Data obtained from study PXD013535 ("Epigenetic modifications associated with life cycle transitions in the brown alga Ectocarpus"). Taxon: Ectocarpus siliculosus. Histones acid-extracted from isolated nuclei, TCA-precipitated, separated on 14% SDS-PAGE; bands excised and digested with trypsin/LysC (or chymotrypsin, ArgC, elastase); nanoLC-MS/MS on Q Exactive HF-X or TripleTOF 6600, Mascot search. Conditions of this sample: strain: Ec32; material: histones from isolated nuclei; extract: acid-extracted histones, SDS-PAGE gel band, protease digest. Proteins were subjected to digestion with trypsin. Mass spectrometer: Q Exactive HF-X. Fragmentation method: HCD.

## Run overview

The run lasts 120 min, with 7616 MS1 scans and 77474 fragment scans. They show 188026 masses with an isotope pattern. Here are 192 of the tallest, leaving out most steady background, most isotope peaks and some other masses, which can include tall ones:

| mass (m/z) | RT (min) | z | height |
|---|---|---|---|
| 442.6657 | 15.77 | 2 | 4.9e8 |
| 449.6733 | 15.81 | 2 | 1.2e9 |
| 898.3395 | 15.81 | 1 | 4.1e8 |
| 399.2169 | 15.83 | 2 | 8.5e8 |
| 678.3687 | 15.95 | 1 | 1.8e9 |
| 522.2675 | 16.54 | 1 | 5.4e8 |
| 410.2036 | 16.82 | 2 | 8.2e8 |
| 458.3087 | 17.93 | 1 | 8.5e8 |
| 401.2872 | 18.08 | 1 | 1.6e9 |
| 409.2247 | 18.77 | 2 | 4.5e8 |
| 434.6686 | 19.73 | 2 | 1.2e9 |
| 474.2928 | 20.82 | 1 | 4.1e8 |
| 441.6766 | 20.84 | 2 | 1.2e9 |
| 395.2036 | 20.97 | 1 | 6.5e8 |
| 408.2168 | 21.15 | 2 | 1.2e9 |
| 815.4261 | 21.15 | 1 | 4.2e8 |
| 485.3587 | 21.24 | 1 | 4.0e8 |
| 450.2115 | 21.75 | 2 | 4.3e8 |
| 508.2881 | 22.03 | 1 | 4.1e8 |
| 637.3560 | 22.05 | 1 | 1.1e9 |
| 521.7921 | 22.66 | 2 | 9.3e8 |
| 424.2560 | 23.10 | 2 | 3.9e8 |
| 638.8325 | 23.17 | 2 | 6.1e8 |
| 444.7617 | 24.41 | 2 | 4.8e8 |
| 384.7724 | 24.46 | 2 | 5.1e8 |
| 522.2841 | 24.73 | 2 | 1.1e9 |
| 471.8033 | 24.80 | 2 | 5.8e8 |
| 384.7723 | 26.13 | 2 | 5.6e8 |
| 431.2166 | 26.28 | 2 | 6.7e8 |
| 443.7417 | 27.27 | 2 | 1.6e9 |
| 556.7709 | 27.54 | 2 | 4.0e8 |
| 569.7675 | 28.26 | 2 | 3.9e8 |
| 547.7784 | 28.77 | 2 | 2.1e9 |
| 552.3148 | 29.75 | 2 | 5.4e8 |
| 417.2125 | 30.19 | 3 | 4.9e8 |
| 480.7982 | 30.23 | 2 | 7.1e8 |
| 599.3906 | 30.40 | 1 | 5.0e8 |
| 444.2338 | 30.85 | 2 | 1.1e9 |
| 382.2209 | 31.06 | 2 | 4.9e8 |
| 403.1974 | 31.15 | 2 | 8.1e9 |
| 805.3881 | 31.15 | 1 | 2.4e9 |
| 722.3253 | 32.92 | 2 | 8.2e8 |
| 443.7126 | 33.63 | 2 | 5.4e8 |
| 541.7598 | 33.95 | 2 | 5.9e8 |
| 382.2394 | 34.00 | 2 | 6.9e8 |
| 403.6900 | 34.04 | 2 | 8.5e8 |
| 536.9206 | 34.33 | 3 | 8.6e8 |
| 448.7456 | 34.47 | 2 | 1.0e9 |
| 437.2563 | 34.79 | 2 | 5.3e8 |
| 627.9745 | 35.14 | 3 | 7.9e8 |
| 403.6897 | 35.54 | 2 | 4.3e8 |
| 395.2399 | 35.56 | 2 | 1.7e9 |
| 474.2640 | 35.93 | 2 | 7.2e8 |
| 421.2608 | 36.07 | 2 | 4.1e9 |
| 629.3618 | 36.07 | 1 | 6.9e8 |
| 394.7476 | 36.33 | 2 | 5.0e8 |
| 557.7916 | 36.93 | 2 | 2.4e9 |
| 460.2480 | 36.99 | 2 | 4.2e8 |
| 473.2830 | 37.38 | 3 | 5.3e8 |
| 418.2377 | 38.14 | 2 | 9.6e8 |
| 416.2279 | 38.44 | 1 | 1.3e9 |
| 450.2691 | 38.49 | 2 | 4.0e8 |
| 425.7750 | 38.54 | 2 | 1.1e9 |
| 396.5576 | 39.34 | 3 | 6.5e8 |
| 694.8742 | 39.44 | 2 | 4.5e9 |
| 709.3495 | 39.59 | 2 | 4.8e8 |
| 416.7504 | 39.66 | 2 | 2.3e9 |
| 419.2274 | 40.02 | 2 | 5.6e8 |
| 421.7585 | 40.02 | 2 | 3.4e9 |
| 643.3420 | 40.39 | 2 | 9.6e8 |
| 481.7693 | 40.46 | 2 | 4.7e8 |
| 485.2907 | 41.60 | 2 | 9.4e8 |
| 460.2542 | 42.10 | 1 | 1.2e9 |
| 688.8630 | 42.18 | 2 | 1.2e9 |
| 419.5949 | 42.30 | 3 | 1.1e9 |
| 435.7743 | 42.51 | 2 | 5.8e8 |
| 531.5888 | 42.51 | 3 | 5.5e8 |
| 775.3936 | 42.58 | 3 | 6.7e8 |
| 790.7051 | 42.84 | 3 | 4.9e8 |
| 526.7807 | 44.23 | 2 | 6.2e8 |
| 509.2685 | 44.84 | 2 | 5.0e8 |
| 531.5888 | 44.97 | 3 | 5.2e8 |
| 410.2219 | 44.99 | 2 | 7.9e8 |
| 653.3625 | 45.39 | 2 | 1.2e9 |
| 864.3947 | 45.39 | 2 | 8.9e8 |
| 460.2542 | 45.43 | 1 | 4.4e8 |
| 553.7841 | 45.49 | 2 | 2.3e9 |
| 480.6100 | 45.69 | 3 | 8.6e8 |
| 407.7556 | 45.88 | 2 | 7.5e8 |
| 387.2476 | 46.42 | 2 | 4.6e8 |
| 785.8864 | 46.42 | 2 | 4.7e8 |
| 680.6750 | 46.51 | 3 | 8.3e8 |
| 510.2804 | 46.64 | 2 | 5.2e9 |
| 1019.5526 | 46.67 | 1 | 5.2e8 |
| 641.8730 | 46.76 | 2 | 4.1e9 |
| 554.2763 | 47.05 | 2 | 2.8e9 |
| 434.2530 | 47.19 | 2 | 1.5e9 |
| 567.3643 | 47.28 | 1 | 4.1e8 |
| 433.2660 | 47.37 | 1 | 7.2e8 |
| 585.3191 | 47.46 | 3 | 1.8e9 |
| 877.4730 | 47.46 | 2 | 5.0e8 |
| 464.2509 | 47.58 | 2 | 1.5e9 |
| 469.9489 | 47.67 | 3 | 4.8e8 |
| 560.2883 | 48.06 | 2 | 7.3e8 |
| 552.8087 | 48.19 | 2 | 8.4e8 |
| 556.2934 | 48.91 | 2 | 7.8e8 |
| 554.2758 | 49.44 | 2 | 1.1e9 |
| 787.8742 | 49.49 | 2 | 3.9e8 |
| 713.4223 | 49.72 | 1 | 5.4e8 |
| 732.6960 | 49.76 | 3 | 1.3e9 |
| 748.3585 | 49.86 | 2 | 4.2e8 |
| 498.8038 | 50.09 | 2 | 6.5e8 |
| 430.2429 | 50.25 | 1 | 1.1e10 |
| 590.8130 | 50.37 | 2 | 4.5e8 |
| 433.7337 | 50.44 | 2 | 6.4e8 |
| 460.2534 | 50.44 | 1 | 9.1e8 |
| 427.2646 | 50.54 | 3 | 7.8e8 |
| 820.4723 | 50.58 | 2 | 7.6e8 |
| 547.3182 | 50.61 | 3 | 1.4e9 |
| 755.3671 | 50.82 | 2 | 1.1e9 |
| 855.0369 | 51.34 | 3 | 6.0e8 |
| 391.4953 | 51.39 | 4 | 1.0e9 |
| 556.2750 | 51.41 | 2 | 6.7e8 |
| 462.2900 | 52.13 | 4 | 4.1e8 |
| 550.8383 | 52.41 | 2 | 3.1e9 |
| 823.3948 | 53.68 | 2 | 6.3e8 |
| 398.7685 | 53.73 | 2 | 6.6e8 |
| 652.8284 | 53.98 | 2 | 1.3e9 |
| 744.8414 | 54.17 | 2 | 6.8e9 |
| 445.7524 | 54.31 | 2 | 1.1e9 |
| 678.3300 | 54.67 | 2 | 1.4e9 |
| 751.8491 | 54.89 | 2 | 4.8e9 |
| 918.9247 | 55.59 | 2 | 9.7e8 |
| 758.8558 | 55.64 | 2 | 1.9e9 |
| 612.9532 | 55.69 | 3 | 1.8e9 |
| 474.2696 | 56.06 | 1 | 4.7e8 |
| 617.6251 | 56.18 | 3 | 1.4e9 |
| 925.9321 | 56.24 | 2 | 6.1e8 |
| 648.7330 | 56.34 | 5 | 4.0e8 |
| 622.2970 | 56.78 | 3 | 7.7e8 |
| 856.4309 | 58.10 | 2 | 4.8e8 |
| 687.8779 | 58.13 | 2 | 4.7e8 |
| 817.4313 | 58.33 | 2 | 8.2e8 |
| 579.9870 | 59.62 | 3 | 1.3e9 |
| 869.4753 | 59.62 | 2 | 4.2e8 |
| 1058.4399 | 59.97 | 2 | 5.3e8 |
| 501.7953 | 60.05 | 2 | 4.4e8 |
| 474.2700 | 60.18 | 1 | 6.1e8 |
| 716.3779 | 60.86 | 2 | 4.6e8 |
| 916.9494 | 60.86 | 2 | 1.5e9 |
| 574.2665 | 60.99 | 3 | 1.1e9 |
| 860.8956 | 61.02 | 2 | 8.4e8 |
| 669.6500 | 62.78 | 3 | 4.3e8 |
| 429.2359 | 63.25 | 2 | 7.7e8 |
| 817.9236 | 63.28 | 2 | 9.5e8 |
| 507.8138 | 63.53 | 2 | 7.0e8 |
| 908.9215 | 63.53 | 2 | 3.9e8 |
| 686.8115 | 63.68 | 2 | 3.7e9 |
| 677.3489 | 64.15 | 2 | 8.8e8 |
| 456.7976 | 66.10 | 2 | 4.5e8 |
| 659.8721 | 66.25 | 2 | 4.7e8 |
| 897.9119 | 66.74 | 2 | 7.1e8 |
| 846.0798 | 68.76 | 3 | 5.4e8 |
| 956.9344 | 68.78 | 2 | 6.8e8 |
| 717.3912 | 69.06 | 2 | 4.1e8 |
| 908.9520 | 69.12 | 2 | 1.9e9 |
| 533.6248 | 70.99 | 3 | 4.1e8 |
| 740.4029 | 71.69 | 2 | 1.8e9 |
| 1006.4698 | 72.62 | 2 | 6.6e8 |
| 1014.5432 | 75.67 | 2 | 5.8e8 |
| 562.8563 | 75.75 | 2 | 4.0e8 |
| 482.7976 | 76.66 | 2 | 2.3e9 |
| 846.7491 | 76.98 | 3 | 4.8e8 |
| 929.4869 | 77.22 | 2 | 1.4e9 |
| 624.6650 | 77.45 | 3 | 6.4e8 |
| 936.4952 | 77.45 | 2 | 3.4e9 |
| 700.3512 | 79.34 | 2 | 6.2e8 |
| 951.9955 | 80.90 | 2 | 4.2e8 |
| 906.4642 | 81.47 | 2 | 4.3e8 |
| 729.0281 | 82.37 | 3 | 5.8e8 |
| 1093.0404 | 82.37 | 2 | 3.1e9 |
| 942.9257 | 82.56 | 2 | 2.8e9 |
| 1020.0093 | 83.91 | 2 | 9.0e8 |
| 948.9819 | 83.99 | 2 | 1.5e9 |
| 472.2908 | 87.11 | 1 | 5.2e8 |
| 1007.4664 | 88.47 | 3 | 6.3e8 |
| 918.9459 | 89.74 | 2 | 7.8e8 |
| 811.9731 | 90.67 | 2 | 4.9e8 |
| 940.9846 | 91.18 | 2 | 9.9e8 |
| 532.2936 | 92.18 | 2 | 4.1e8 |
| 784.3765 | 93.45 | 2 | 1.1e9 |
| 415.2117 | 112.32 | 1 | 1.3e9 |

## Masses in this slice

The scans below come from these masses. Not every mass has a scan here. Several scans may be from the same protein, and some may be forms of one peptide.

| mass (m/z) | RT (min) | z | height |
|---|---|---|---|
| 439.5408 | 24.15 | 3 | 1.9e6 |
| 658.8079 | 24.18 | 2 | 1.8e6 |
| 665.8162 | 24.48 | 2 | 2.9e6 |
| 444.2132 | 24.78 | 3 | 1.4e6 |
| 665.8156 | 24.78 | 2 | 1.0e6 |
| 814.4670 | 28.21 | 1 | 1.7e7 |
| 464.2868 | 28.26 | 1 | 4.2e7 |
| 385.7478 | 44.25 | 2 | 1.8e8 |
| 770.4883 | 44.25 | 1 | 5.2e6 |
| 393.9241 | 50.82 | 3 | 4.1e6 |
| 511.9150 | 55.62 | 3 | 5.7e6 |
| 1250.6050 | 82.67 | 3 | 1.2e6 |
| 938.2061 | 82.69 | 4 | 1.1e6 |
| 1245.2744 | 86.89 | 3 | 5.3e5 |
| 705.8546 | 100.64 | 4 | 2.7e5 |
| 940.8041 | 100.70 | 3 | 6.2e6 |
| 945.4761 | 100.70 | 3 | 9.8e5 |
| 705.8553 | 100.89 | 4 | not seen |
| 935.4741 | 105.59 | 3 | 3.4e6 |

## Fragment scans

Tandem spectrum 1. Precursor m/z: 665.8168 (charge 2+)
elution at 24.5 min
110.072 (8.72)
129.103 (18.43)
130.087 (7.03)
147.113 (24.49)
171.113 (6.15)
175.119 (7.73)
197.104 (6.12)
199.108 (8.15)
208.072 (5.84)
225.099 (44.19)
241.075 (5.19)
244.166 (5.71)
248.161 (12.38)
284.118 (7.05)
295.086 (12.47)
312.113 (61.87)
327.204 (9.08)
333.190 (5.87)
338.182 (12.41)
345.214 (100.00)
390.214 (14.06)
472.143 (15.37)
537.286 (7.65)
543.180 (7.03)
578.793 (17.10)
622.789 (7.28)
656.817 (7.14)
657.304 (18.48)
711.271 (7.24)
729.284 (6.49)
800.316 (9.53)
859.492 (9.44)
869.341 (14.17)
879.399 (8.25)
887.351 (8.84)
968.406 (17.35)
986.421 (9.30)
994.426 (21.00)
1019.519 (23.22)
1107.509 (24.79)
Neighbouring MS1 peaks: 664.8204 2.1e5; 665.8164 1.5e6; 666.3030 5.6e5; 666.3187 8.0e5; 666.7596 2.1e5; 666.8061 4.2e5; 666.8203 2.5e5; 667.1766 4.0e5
Matches:
  C(pam)HC(cam)ASVASVPTK 90%
Ions assigned:
imm. H: 110.072
y1-H2O: 129.103
y1-NH3: 130.087
y1: 147.113
int VA: 171.113
int PT: 199.108
y2: 248.161
a2: 284.118
b2: 312.113
y3-H2O: 327.204
y3: 345.214
b3: 472.143
b4: 543.180
y11 2+: 578.793
precursor-H2O 2+: 656.817
precursor-NH3 2+: 657.304
b6-H2O: 711.271
b6: 729.284
b7: 800.316
y9: 859.492
b8-H2O: 869.341
b8: 887.351
b9-H2O: 968.406
b9: 986.421
y10: 1019.519

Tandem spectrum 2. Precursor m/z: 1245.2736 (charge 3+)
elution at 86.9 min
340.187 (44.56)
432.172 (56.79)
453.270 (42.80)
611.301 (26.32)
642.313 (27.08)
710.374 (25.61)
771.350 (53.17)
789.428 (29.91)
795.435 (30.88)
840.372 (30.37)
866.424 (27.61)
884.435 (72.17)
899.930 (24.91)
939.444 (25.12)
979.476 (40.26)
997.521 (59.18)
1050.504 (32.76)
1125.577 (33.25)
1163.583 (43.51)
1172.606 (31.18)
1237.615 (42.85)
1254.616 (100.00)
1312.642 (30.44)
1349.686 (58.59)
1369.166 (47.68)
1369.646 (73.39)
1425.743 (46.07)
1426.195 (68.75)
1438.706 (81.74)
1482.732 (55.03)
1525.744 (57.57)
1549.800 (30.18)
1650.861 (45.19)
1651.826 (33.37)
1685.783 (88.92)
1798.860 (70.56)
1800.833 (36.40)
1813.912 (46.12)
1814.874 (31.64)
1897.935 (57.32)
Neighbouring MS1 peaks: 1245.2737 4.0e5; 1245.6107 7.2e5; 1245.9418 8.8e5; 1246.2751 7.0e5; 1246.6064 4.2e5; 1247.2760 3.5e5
Matches:
  TTNDPIELINDPDVEAVVIC(cam)SPTDQHAGQIMAAAK 90%
Ions assigned:
int PIE: 340.187
b4: 432.172
int PIEL: 453.270
int PDVEAV: 611.301
b6: 642.313
b7: 771.350
y8: 789.428
b8-H2O: 866.424
b8: 884.435
y17 2+: 899.930
b9: 997.521
y11: 1125.577
y24 2+: 1254.616
y26 2+: 1369.166
y14: 1438.706
y15: 1525.744
y31 2+: 1651.826
y16: 1685.783
y17: 1798.860
y18: 1897.935
Another precursor seems to contribute: LSYSNLYTSISVLAGHYASYGPK, charge 2, m/z 1246.13; its peaks: y10 1050.504, y11 1163.583, y13 1349.686, y15 1549.800, y17 1813.912

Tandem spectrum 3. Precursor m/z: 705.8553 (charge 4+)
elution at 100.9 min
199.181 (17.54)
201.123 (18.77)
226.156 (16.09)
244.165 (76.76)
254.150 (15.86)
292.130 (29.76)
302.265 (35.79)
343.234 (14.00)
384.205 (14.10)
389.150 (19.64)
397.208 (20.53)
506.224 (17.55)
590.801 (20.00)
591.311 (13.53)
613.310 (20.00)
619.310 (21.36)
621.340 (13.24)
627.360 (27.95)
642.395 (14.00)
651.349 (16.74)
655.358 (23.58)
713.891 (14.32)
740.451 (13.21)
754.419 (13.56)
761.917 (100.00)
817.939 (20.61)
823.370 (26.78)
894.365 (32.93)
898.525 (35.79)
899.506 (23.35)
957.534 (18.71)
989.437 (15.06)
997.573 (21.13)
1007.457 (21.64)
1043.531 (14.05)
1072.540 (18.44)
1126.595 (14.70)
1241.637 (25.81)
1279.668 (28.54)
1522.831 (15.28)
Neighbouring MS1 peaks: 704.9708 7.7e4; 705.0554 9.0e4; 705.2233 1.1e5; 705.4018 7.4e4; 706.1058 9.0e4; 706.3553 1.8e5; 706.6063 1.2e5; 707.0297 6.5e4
Matches:
  ATVSM(ox)IC(cam)DIYQPALDEVSAIFHVPK 99%
Ions assigned:
int TV: 201.123
y2-H2O: 226.156
y2: 244.165
b3-H2O: 254.150
int YQ: 292.130
y3: 343.234
int FHV: 384.205
int IC(cam)D: 389.150
int PALD: 397.208
b5: 506.224
b6: 619.310
y11 2+: 621.340
y5: 627.360
y6: 740.451
y14 2+: 761.917
b8: 894.365
y8: 898.525
b9-H2O: 989.437
y9: 997.573
b9: 1007.457
y11: 1241.637
y14: 1522.831

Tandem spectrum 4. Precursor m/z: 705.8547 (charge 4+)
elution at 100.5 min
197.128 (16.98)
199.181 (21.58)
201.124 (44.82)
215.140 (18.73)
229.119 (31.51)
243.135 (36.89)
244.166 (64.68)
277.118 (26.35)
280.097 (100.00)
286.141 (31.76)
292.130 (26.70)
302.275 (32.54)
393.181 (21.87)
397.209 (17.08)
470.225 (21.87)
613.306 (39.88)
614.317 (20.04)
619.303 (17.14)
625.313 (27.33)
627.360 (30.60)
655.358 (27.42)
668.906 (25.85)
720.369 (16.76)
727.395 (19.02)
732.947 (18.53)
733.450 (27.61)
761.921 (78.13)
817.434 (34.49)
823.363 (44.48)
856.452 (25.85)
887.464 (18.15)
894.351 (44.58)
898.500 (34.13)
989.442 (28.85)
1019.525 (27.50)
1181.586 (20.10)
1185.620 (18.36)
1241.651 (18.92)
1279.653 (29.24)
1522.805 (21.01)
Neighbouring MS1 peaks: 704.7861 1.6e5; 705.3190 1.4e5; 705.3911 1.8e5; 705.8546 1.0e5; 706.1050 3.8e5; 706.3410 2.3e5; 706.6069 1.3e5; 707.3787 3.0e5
Same precursor as scan 3 and at about the same time. Shared peaks include scan 3's b6, y2, y5, y11, y14 and y14 2+.
Matches:
  ATVSM(ox)IC(cam)DIYQPALDEVSAIFHVPK 90%
Ions assigned:
y2: 244.166
int PALD: 397.209
b6: 619.303
y5: 627.360
y14 2+: 761.921
y15-NH3 2+: 817.434
y8: 898.500
b9-H2O: 989.442
y11: 1241.651
y14: 1522.805

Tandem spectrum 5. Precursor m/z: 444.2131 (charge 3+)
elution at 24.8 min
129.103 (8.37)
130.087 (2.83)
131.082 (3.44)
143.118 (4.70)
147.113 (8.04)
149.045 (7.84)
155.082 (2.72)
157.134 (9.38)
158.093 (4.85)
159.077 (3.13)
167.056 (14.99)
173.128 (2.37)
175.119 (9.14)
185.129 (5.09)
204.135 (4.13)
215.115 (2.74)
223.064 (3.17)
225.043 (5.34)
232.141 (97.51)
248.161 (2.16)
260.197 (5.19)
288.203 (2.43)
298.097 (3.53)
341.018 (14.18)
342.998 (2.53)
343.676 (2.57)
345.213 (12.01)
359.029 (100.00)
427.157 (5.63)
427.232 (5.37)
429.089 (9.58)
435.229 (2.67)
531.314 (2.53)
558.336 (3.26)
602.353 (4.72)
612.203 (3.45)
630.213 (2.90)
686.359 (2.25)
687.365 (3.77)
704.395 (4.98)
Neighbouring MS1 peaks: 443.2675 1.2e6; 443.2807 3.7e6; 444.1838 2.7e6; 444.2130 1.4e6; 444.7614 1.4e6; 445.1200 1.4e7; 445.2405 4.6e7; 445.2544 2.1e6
Matches:
  C(cam)HC(pam)ASVASVPTK 40%
  another sequence or form 60%
Ions assigned:
y1-H2O: 129.103
y1-NH3: 130.087
y1: 147.113
y2: 248.161
b2: 298.097
y3: 345.213
y5: 531.314
y6: 602.353
b5-H2O: 612.203
b5: 630.213

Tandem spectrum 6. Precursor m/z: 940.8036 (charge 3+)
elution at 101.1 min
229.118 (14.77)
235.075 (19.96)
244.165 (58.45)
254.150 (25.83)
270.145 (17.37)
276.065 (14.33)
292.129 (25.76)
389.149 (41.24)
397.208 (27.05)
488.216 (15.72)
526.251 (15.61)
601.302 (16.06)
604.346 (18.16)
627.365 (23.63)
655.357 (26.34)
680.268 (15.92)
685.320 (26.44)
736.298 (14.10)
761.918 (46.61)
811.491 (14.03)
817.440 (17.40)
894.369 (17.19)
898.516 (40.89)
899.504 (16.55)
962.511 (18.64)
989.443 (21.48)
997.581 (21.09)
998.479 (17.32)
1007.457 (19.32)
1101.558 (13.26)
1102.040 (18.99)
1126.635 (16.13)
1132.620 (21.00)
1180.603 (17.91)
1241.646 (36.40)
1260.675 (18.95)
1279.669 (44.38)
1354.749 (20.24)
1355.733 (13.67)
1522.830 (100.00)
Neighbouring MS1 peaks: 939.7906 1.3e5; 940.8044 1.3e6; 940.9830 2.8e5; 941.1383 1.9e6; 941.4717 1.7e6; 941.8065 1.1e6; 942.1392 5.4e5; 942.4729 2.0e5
The same neutral mass as scan 4, at another charge. Recurring here: that scan's y2, y5, y8, y11, y14 and y14 2+.
Matches:
  ATVSM(ox)IC(cam)DIYQPALDEVSAIFHVPK 99%
Ions assigned:
int DI: 229.118
int SM(ox): 235.075
y2: 244.165
b3-H2O: 254.150
int C(cam)D: 276.065
int YQ: 292.129
int IC(cam)D: 389.149
int PALD: 397.208
b5-H2O: 488.216
int PALDE: 526.251
b6-H2O: 601.302
y5: 627.365
y14 2+: 761.918
y7: 811.491
y15-NH3 2+: 817.440
b8: 894.369
y8: 898.516
b9-H2O: 989.443
y9: 997.581
b9: 1007.457
y19 2+: 1101.558
y10: 1126.635
y11: 1241.646
y12: 1354.749
y14: 1522.830
Another precursor seems to contribute: SSIFDAGAGIMLNPNFVK, charge 2, m/z 940.98; its peaks: y5 604.346, y8 962.511, y10 1132.620, y12 1260.675

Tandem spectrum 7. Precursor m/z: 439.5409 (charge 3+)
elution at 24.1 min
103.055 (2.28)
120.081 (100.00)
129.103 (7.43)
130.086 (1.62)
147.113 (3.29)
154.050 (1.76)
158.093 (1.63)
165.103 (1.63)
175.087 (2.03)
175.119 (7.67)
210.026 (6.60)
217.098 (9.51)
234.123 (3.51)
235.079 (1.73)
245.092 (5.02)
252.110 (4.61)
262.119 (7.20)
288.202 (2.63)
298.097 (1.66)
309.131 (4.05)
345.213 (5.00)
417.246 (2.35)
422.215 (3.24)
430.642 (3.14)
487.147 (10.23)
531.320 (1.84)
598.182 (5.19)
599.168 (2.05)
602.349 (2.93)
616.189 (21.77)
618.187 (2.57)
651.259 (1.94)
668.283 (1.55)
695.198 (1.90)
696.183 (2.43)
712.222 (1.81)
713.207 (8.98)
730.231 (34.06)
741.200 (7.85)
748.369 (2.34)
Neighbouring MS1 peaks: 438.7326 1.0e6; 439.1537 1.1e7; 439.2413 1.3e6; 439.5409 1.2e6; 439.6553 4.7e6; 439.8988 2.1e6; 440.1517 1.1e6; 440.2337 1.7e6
Compared with scan 1, this peptide measures about 14.02 Da lighter. Shared peaks include scan 1's y1 and y3. Moved by the same mass: that scan's b2 to 298.097.
Matches:
  C(cam)HC(cam)ASVASVPTK 90%
Ions assigned:
y1-H2O: 129.103
y1-NH3: 130.086
y1: 147.113
b2: 298.097
y3: 345.213
y5: 531.320
b5-H2O: 598.182
y6: 602.349
b5: 616.189

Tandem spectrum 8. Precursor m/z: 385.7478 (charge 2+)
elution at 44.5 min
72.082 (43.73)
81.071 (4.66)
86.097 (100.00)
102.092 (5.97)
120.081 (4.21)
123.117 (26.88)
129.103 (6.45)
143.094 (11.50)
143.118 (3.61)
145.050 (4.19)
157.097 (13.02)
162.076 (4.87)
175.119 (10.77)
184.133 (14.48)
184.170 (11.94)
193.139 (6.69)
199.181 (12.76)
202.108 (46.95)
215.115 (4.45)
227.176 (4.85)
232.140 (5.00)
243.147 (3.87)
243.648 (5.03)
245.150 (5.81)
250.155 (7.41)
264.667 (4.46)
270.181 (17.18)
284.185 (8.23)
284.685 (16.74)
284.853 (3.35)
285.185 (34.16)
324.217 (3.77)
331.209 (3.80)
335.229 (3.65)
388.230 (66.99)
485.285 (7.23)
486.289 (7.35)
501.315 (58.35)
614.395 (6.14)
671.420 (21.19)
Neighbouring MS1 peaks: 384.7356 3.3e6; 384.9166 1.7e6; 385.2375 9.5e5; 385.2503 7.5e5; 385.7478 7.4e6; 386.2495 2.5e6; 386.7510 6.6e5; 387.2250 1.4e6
Matches:
  VGIIGVGR 99%
Ions assigned:
imm. V: 72.082
imm. L/I: 86.097
a2: 129.103
b2: 157.097
y1: 175.119
int II-CO: 199.181
y2-NH3: 215.115
int II: 227.176
y2: 232.140
b3: 270.181
y3: 331.209
y4: 388.230
y5: 501.315
y6: 614.395
y7: 671.420

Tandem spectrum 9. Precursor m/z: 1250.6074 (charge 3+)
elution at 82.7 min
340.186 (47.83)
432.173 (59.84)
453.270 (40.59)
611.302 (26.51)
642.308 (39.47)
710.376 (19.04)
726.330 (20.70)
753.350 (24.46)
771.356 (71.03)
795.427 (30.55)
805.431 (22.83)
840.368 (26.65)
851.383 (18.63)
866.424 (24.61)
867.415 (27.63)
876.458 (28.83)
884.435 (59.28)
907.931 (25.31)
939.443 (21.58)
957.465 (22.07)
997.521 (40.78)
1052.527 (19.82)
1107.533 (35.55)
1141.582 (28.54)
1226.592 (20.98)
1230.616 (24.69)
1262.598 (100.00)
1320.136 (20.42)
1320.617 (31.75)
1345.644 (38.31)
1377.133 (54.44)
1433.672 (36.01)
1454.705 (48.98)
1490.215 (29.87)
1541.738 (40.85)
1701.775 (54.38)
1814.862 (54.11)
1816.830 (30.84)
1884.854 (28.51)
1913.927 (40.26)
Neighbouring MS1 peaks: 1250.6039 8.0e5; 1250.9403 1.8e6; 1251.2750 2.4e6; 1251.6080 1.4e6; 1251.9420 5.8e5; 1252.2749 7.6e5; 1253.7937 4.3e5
Compared with scan 2, the neutral mass is about 16.00 Da heavier. The peaks in common include that scan's b4, b6, b7, b8 and b9. Shifted by that mass: that scan's y8 to 805.431, y11 to 1141.582, y14 to 1454.705, y15 to 1541.738, y16 to 1701.775.
Matches:
  TTNDPIELINDPDVEAVVIC(cam)SPTDQHAGQIM(ox)AAAK 90%
Ions assigned:
int PIE: 340.186
b4: 432.173
int PIEL: 453.270
int PDVEAV: 611.302
b6: 642.308
b7-H2O: 753.350
b7: 771.356
y8: 805.431
y16 2+: 851.383
b8-H2O: 866.424
b8-NH3: 867.415
y9: 876.458
b8: 884.435
y17 2+: 907.931
y18 2+: 957.465
b9: 997.521
y11: 1141.582
b11: 1226.592
y24-CH4SO 2+: 1230.616
y24 2+: 1262.598
y25 2+: 1320.136
y26 2+: 1377.133
y27 2+: 1433.672
y14: 1454.705
y28 2+: 1490.215
y15: 1541.738
y16: 1701.775
y17: 1814.862
y18: 1913.927

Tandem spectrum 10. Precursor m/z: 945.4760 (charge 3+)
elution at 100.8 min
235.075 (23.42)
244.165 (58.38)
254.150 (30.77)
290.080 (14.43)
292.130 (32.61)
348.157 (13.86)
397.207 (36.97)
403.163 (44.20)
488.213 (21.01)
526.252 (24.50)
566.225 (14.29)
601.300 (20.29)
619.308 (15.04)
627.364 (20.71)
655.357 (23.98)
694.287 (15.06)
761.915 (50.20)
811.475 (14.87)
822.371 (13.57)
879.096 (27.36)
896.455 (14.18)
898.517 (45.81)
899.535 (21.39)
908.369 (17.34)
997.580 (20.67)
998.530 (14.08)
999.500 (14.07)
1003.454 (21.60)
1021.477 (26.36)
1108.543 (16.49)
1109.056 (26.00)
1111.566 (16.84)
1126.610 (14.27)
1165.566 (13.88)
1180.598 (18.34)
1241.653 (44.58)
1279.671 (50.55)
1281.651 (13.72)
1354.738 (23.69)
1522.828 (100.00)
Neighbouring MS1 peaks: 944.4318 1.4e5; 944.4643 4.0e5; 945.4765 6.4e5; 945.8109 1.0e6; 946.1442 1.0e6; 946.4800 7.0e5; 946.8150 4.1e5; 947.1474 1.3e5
Matches: unidentified

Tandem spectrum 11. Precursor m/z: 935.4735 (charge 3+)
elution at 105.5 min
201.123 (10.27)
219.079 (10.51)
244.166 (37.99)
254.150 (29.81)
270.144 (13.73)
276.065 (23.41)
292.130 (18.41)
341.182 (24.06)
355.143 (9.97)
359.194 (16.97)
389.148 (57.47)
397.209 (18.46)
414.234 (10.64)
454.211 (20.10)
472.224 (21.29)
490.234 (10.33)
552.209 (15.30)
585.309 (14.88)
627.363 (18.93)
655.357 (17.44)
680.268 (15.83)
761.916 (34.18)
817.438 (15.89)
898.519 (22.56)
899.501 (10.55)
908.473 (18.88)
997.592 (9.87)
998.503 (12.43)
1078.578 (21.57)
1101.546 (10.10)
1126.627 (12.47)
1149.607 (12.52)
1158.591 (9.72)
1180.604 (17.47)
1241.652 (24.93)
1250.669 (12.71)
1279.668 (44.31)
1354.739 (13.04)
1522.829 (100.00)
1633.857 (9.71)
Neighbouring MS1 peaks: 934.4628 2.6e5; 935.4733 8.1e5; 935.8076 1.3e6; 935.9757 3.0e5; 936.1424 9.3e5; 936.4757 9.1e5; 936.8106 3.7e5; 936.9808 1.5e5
Relative to scan 6, the neutral mass is about 15.99 Da lighter. Recurring here: that scan's y8, y9, y10, y11, y12, y14, y14 2+ and y19 2+.
Matches:
  ATVSMIC(cam)DIYQPALDEVSAIFHVPK 90%
Ions assigned:
int TV: 201.123
int SM: 219.079
y2: 244.166
b3-H2O: 254.150
int C(cam)D: 276.065
int YQ: 292.130
b4-H2O: 341.182
b4: 359.194
int IC(cam)D: 389.148
int PALD: 397.209
b5-H2O: 472.224
b5: 490.234
b6-H2O: 585.309
y5: 627.363
y14 2+: 761.916
y15-NH3 2+: 817.438
y8: 898.519
y9: 997.592
y19 2+: 1101.546
y10: 1126.627
y11: 1241.652
y12: 1354.739
y14: 1522.829
y15-NH3: 1633.857

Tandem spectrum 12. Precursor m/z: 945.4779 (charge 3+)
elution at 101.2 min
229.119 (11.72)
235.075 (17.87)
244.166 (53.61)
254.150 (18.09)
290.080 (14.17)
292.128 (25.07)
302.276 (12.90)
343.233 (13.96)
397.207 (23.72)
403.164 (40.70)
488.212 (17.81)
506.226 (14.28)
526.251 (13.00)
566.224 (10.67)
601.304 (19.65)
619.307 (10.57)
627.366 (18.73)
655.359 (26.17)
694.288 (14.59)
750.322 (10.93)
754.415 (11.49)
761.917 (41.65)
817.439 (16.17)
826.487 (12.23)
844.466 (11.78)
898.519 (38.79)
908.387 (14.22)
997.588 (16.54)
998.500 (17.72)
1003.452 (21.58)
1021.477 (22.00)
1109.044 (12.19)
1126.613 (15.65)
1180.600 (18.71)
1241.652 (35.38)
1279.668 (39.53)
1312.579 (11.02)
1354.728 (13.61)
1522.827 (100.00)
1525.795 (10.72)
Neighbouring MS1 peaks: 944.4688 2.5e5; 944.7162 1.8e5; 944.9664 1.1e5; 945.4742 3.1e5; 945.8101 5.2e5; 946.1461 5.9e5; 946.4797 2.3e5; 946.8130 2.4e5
Matches: none found

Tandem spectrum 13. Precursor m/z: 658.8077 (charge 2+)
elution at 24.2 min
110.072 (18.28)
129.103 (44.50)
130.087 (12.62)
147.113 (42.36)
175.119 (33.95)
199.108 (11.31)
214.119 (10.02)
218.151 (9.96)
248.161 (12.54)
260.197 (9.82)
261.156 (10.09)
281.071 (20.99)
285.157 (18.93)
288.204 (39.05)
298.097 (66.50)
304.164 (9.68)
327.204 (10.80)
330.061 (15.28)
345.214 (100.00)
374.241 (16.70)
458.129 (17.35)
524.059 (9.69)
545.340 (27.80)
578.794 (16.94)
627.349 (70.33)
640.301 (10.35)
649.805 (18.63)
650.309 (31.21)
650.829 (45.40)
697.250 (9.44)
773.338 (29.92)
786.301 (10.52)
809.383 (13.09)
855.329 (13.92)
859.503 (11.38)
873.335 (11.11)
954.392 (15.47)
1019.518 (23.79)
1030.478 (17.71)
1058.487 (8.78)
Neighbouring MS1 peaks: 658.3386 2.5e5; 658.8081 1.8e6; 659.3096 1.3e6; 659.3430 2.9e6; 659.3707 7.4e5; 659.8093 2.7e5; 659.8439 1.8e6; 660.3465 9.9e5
Same neutral mass as scan 7, at another charge and at about the same time. The peaks in common include that scan's b2, y1 and y3.
Matches:
  C(cam)HC(cam)ASVASVPTK 99%
Ions assigned:
imm. H: 110.072
y1-H2O: 129.103
y1-NH3: 130.087
y1: 147.113
int PT: 199.108
y2: 248.161
b2: 298.097
y3-H2O: 327.204
y3: 345.214
b3: 458.129
y11 2+: 578.794
precursor-H2O 2+: 649.805
b6-H2O: 697.250
b7: 786.301
b8-H2O: 855.329
b8: 873.335
b9-H2O: 954.392
y10: 1019.518

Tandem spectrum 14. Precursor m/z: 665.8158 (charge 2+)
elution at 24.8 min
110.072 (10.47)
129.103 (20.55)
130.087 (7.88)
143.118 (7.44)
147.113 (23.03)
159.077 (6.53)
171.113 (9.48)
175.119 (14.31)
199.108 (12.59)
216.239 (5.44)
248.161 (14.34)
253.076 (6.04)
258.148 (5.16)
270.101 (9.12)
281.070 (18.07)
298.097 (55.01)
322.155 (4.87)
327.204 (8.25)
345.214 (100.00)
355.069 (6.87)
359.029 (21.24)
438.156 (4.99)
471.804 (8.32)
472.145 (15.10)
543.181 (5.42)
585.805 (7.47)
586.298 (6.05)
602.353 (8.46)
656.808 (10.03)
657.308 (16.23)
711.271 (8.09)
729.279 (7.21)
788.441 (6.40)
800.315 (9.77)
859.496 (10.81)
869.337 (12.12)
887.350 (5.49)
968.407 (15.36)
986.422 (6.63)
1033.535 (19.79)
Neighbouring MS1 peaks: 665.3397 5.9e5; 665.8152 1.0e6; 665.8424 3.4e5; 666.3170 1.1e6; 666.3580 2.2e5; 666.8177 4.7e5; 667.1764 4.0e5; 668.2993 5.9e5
The same precursor as scan 1 and at about the same time. A modification may sit on another residue here, which would move the fragments between the two sites. Recurring here: scan 1's b6, b7, b8, b9, y1, y2, y3 and y9.
Matches:
  C(cam)HC(pam)ASVASVPTK 90%
Ions assigned:
imm. H: 110.072
y1-H2O: 129.103
y1-NH3: 130.087
int VA-CO: 143.118
y1: 147.113
int AS: 159.077
int VA: 171.113
int PT: 199.108
y2: 248.161
int ASV: 258.148
a2: 270.101
b2: 298.097
y3-H2O: 327.204
y3: 345.214
b3: 472.145
b4: 543.181
y11 2+: 585.805
y6: 602.353
precursor-H2O 2+: 656.808
precursor-NH3 2+: 657.308
b6-H2O: 711.271
b6: 729.279
y8: 788.441
b7: 800.315
y9: 859.496
b8-H2O: 869.337
b8: 887.350
b9-H2O: 968.407
b9: 986.422
y10: 1033.535

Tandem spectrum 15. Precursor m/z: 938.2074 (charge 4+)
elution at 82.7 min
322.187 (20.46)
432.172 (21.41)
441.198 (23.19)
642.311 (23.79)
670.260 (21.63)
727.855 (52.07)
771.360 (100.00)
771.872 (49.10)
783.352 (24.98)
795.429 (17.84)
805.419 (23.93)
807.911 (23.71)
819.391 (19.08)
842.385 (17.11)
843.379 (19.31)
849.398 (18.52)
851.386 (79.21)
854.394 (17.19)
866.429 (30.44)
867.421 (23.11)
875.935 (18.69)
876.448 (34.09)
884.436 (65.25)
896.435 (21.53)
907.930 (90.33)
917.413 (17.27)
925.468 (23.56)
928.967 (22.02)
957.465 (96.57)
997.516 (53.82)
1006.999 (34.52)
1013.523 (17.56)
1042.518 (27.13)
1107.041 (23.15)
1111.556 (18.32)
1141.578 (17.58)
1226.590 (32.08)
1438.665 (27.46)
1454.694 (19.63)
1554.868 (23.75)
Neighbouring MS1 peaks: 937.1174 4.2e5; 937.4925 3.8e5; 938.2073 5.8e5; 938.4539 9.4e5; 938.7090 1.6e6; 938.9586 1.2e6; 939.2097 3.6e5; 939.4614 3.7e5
The same neutral mass as scan 9, in a different charge state and at about the same time. The peaks in common include that scan's b11, y8, y9, y11, y14, y16 2+, y17 2+ and y18 2+.
Matches:
  TTNDPIELINDPDVEAVVIC(cam)SPTDQHAGQIM(ox)AAAK 99%
Ions assigned:
b4: 432.172
int PDVE: 441.198
b6: 642.311
y14 2+: 727.855
b7: 771.360
y8: 805.419
y16-CH4SO 2+: 819.391
y16-H2O 2+: 842.385
y16 2+: 851.386
b8-H2O: 866.429
b8-NH3: 867.421
y17-CH4SO 2+: 875.935
y9: 876.448
b8: 884.436
y17 2+: 907.930
y18-CH4SO 2+: 925.468
y18 2+: 957.465
b9: 997.516
y19 2+: 1006.999
y10: 1013.523
y20 2+: 1042.518
y21 2+: 1107.041
b10: 1111.556
y11: 1141.578
b11: 1226.590
b13: 1438.665
y14: 1454.694

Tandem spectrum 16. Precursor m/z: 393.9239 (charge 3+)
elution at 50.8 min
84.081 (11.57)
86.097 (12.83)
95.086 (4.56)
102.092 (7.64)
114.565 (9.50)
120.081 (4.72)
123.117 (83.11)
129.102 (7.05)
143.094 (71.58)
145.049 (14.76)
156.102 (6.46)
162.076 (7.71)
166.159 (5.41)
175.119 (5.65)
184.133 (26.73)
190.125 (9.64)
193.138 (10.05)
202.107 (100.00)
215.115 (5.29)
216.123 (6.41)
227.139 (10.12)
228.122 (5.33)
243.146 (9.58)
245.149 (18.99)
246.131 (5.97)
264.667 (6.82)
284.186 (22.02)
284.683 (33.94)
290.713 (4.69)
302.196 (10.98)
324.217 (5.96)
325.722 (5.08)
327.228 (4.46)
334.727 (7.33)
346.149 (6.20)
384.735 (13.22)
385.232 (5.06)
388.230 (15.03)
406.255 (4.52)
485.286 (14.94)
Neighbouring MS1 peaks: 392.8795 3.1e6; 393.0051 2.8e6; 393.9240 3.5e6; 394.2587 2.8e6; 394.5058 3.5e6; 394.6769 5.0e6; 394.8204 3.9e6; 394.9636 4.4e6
Matches:
  APLKVGIIGVGR 60%
  another sequence or form 40%
Ions assigned:
imm. K-NH3: 84.081
imm. L/I: 86.097
y1: 175.119
y2-NH3: 215.115
y4: 388.230

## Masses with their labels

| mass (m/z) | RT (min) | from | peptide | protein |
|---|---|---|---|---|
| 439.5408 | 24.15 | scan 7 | C(cam)HC(cam)ASVASVPTK | Inositol 2-dehydrogenase (D8LIK6) |
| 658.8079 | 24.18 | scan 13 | C(cam)HC(cam)ASVASVPTK | Inositol 2-dehydrogenase (D8LIK6) |
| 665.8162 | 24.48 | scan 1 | C(pam)HC(cam)ASVASVPTK | Inositol 2-dehydrogenase (D8LIK6) |
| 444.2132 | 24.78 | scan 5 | C(cam)HC(pam)ASVASVPTK (only a guess) | Inositol 2-dehydrogenase (D8LIK6), if the peptide is right |
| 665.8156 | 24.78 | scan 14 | C(cam)HC(pam)ASVASVPTK | Inositol 2-dehydrogenase (D8LIK6) |
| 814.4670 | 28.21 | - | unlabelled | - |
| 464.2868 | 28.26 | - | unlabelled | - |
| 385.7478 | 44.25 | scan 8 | VGIIGVGR | Inositol 2-dehydrogenase (D8LIK6) |
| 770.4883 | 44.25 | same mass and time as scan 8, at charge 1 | VGIIGVGR | Inositol 2-dehydrogenase (D8LIK6) |
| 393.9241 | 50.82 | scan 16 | APLKVGIIGVGR (uncertain) | Inositol 2-dehydrogenase (D8LIK6), if the peptide is right |
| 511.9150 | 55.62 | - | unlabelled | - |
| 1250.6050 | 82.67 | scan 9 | TTNDPIELINDPDVEAVVIC(cam)SPTDQHAGQIM(ox)AAAK | Inositol 2-dehydrogenase (D8LIK6) |
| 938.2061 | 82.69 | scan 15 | TTNDPIELINDPDVEAVVIC(cam)SPTDQHAGQIM(ox)AAAK | Inositol 2-dehydrogenase (D8LIK6) |
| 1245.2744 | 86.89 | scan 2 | TTNDPIELINDPDVEAVVIC(cam)SPTDQHAGQIMAAAK | Inositol 2-dehydrogenase (D8LIK6) |
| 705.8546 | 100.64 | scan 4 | ATVSM(ox)IC(cam)DIYQPALDEVSAIFHVPK | Inositol 2-dehydrogenase (D8LIK6) |
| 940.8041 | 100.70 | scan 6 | ATVSM(ox)IC(cam)DIYQPALDEVSAIFHVPK | Inositol 2-dehydrogenase (D8LIK6) |
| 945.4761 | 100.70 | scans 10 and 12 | unlabelled | - |
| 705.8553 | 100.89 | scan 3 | ATVSM(ox)IC(cam)DIYQPALDEVSAIFHVPK | Inositol 2-dehydrogenase (D8LIK6) |
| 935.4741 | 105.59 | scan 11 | ATVSMIC(cam)DIYQPALDEVSAIFHVPK | Inositol 2-dehydrogenase (D8LIK6) |

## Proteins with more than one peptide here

- Scans 1, 2, 3, 4, 6, 7, 8, 9, 11, 13, 14 and 15: 4 peptides of Inositol 2-dehydrogenase (Esi_0022_0162, D8LIK6). These scans cover residues 6-13 and 17-88 of its 337 residues. Scans 5 and 16 may belong here too.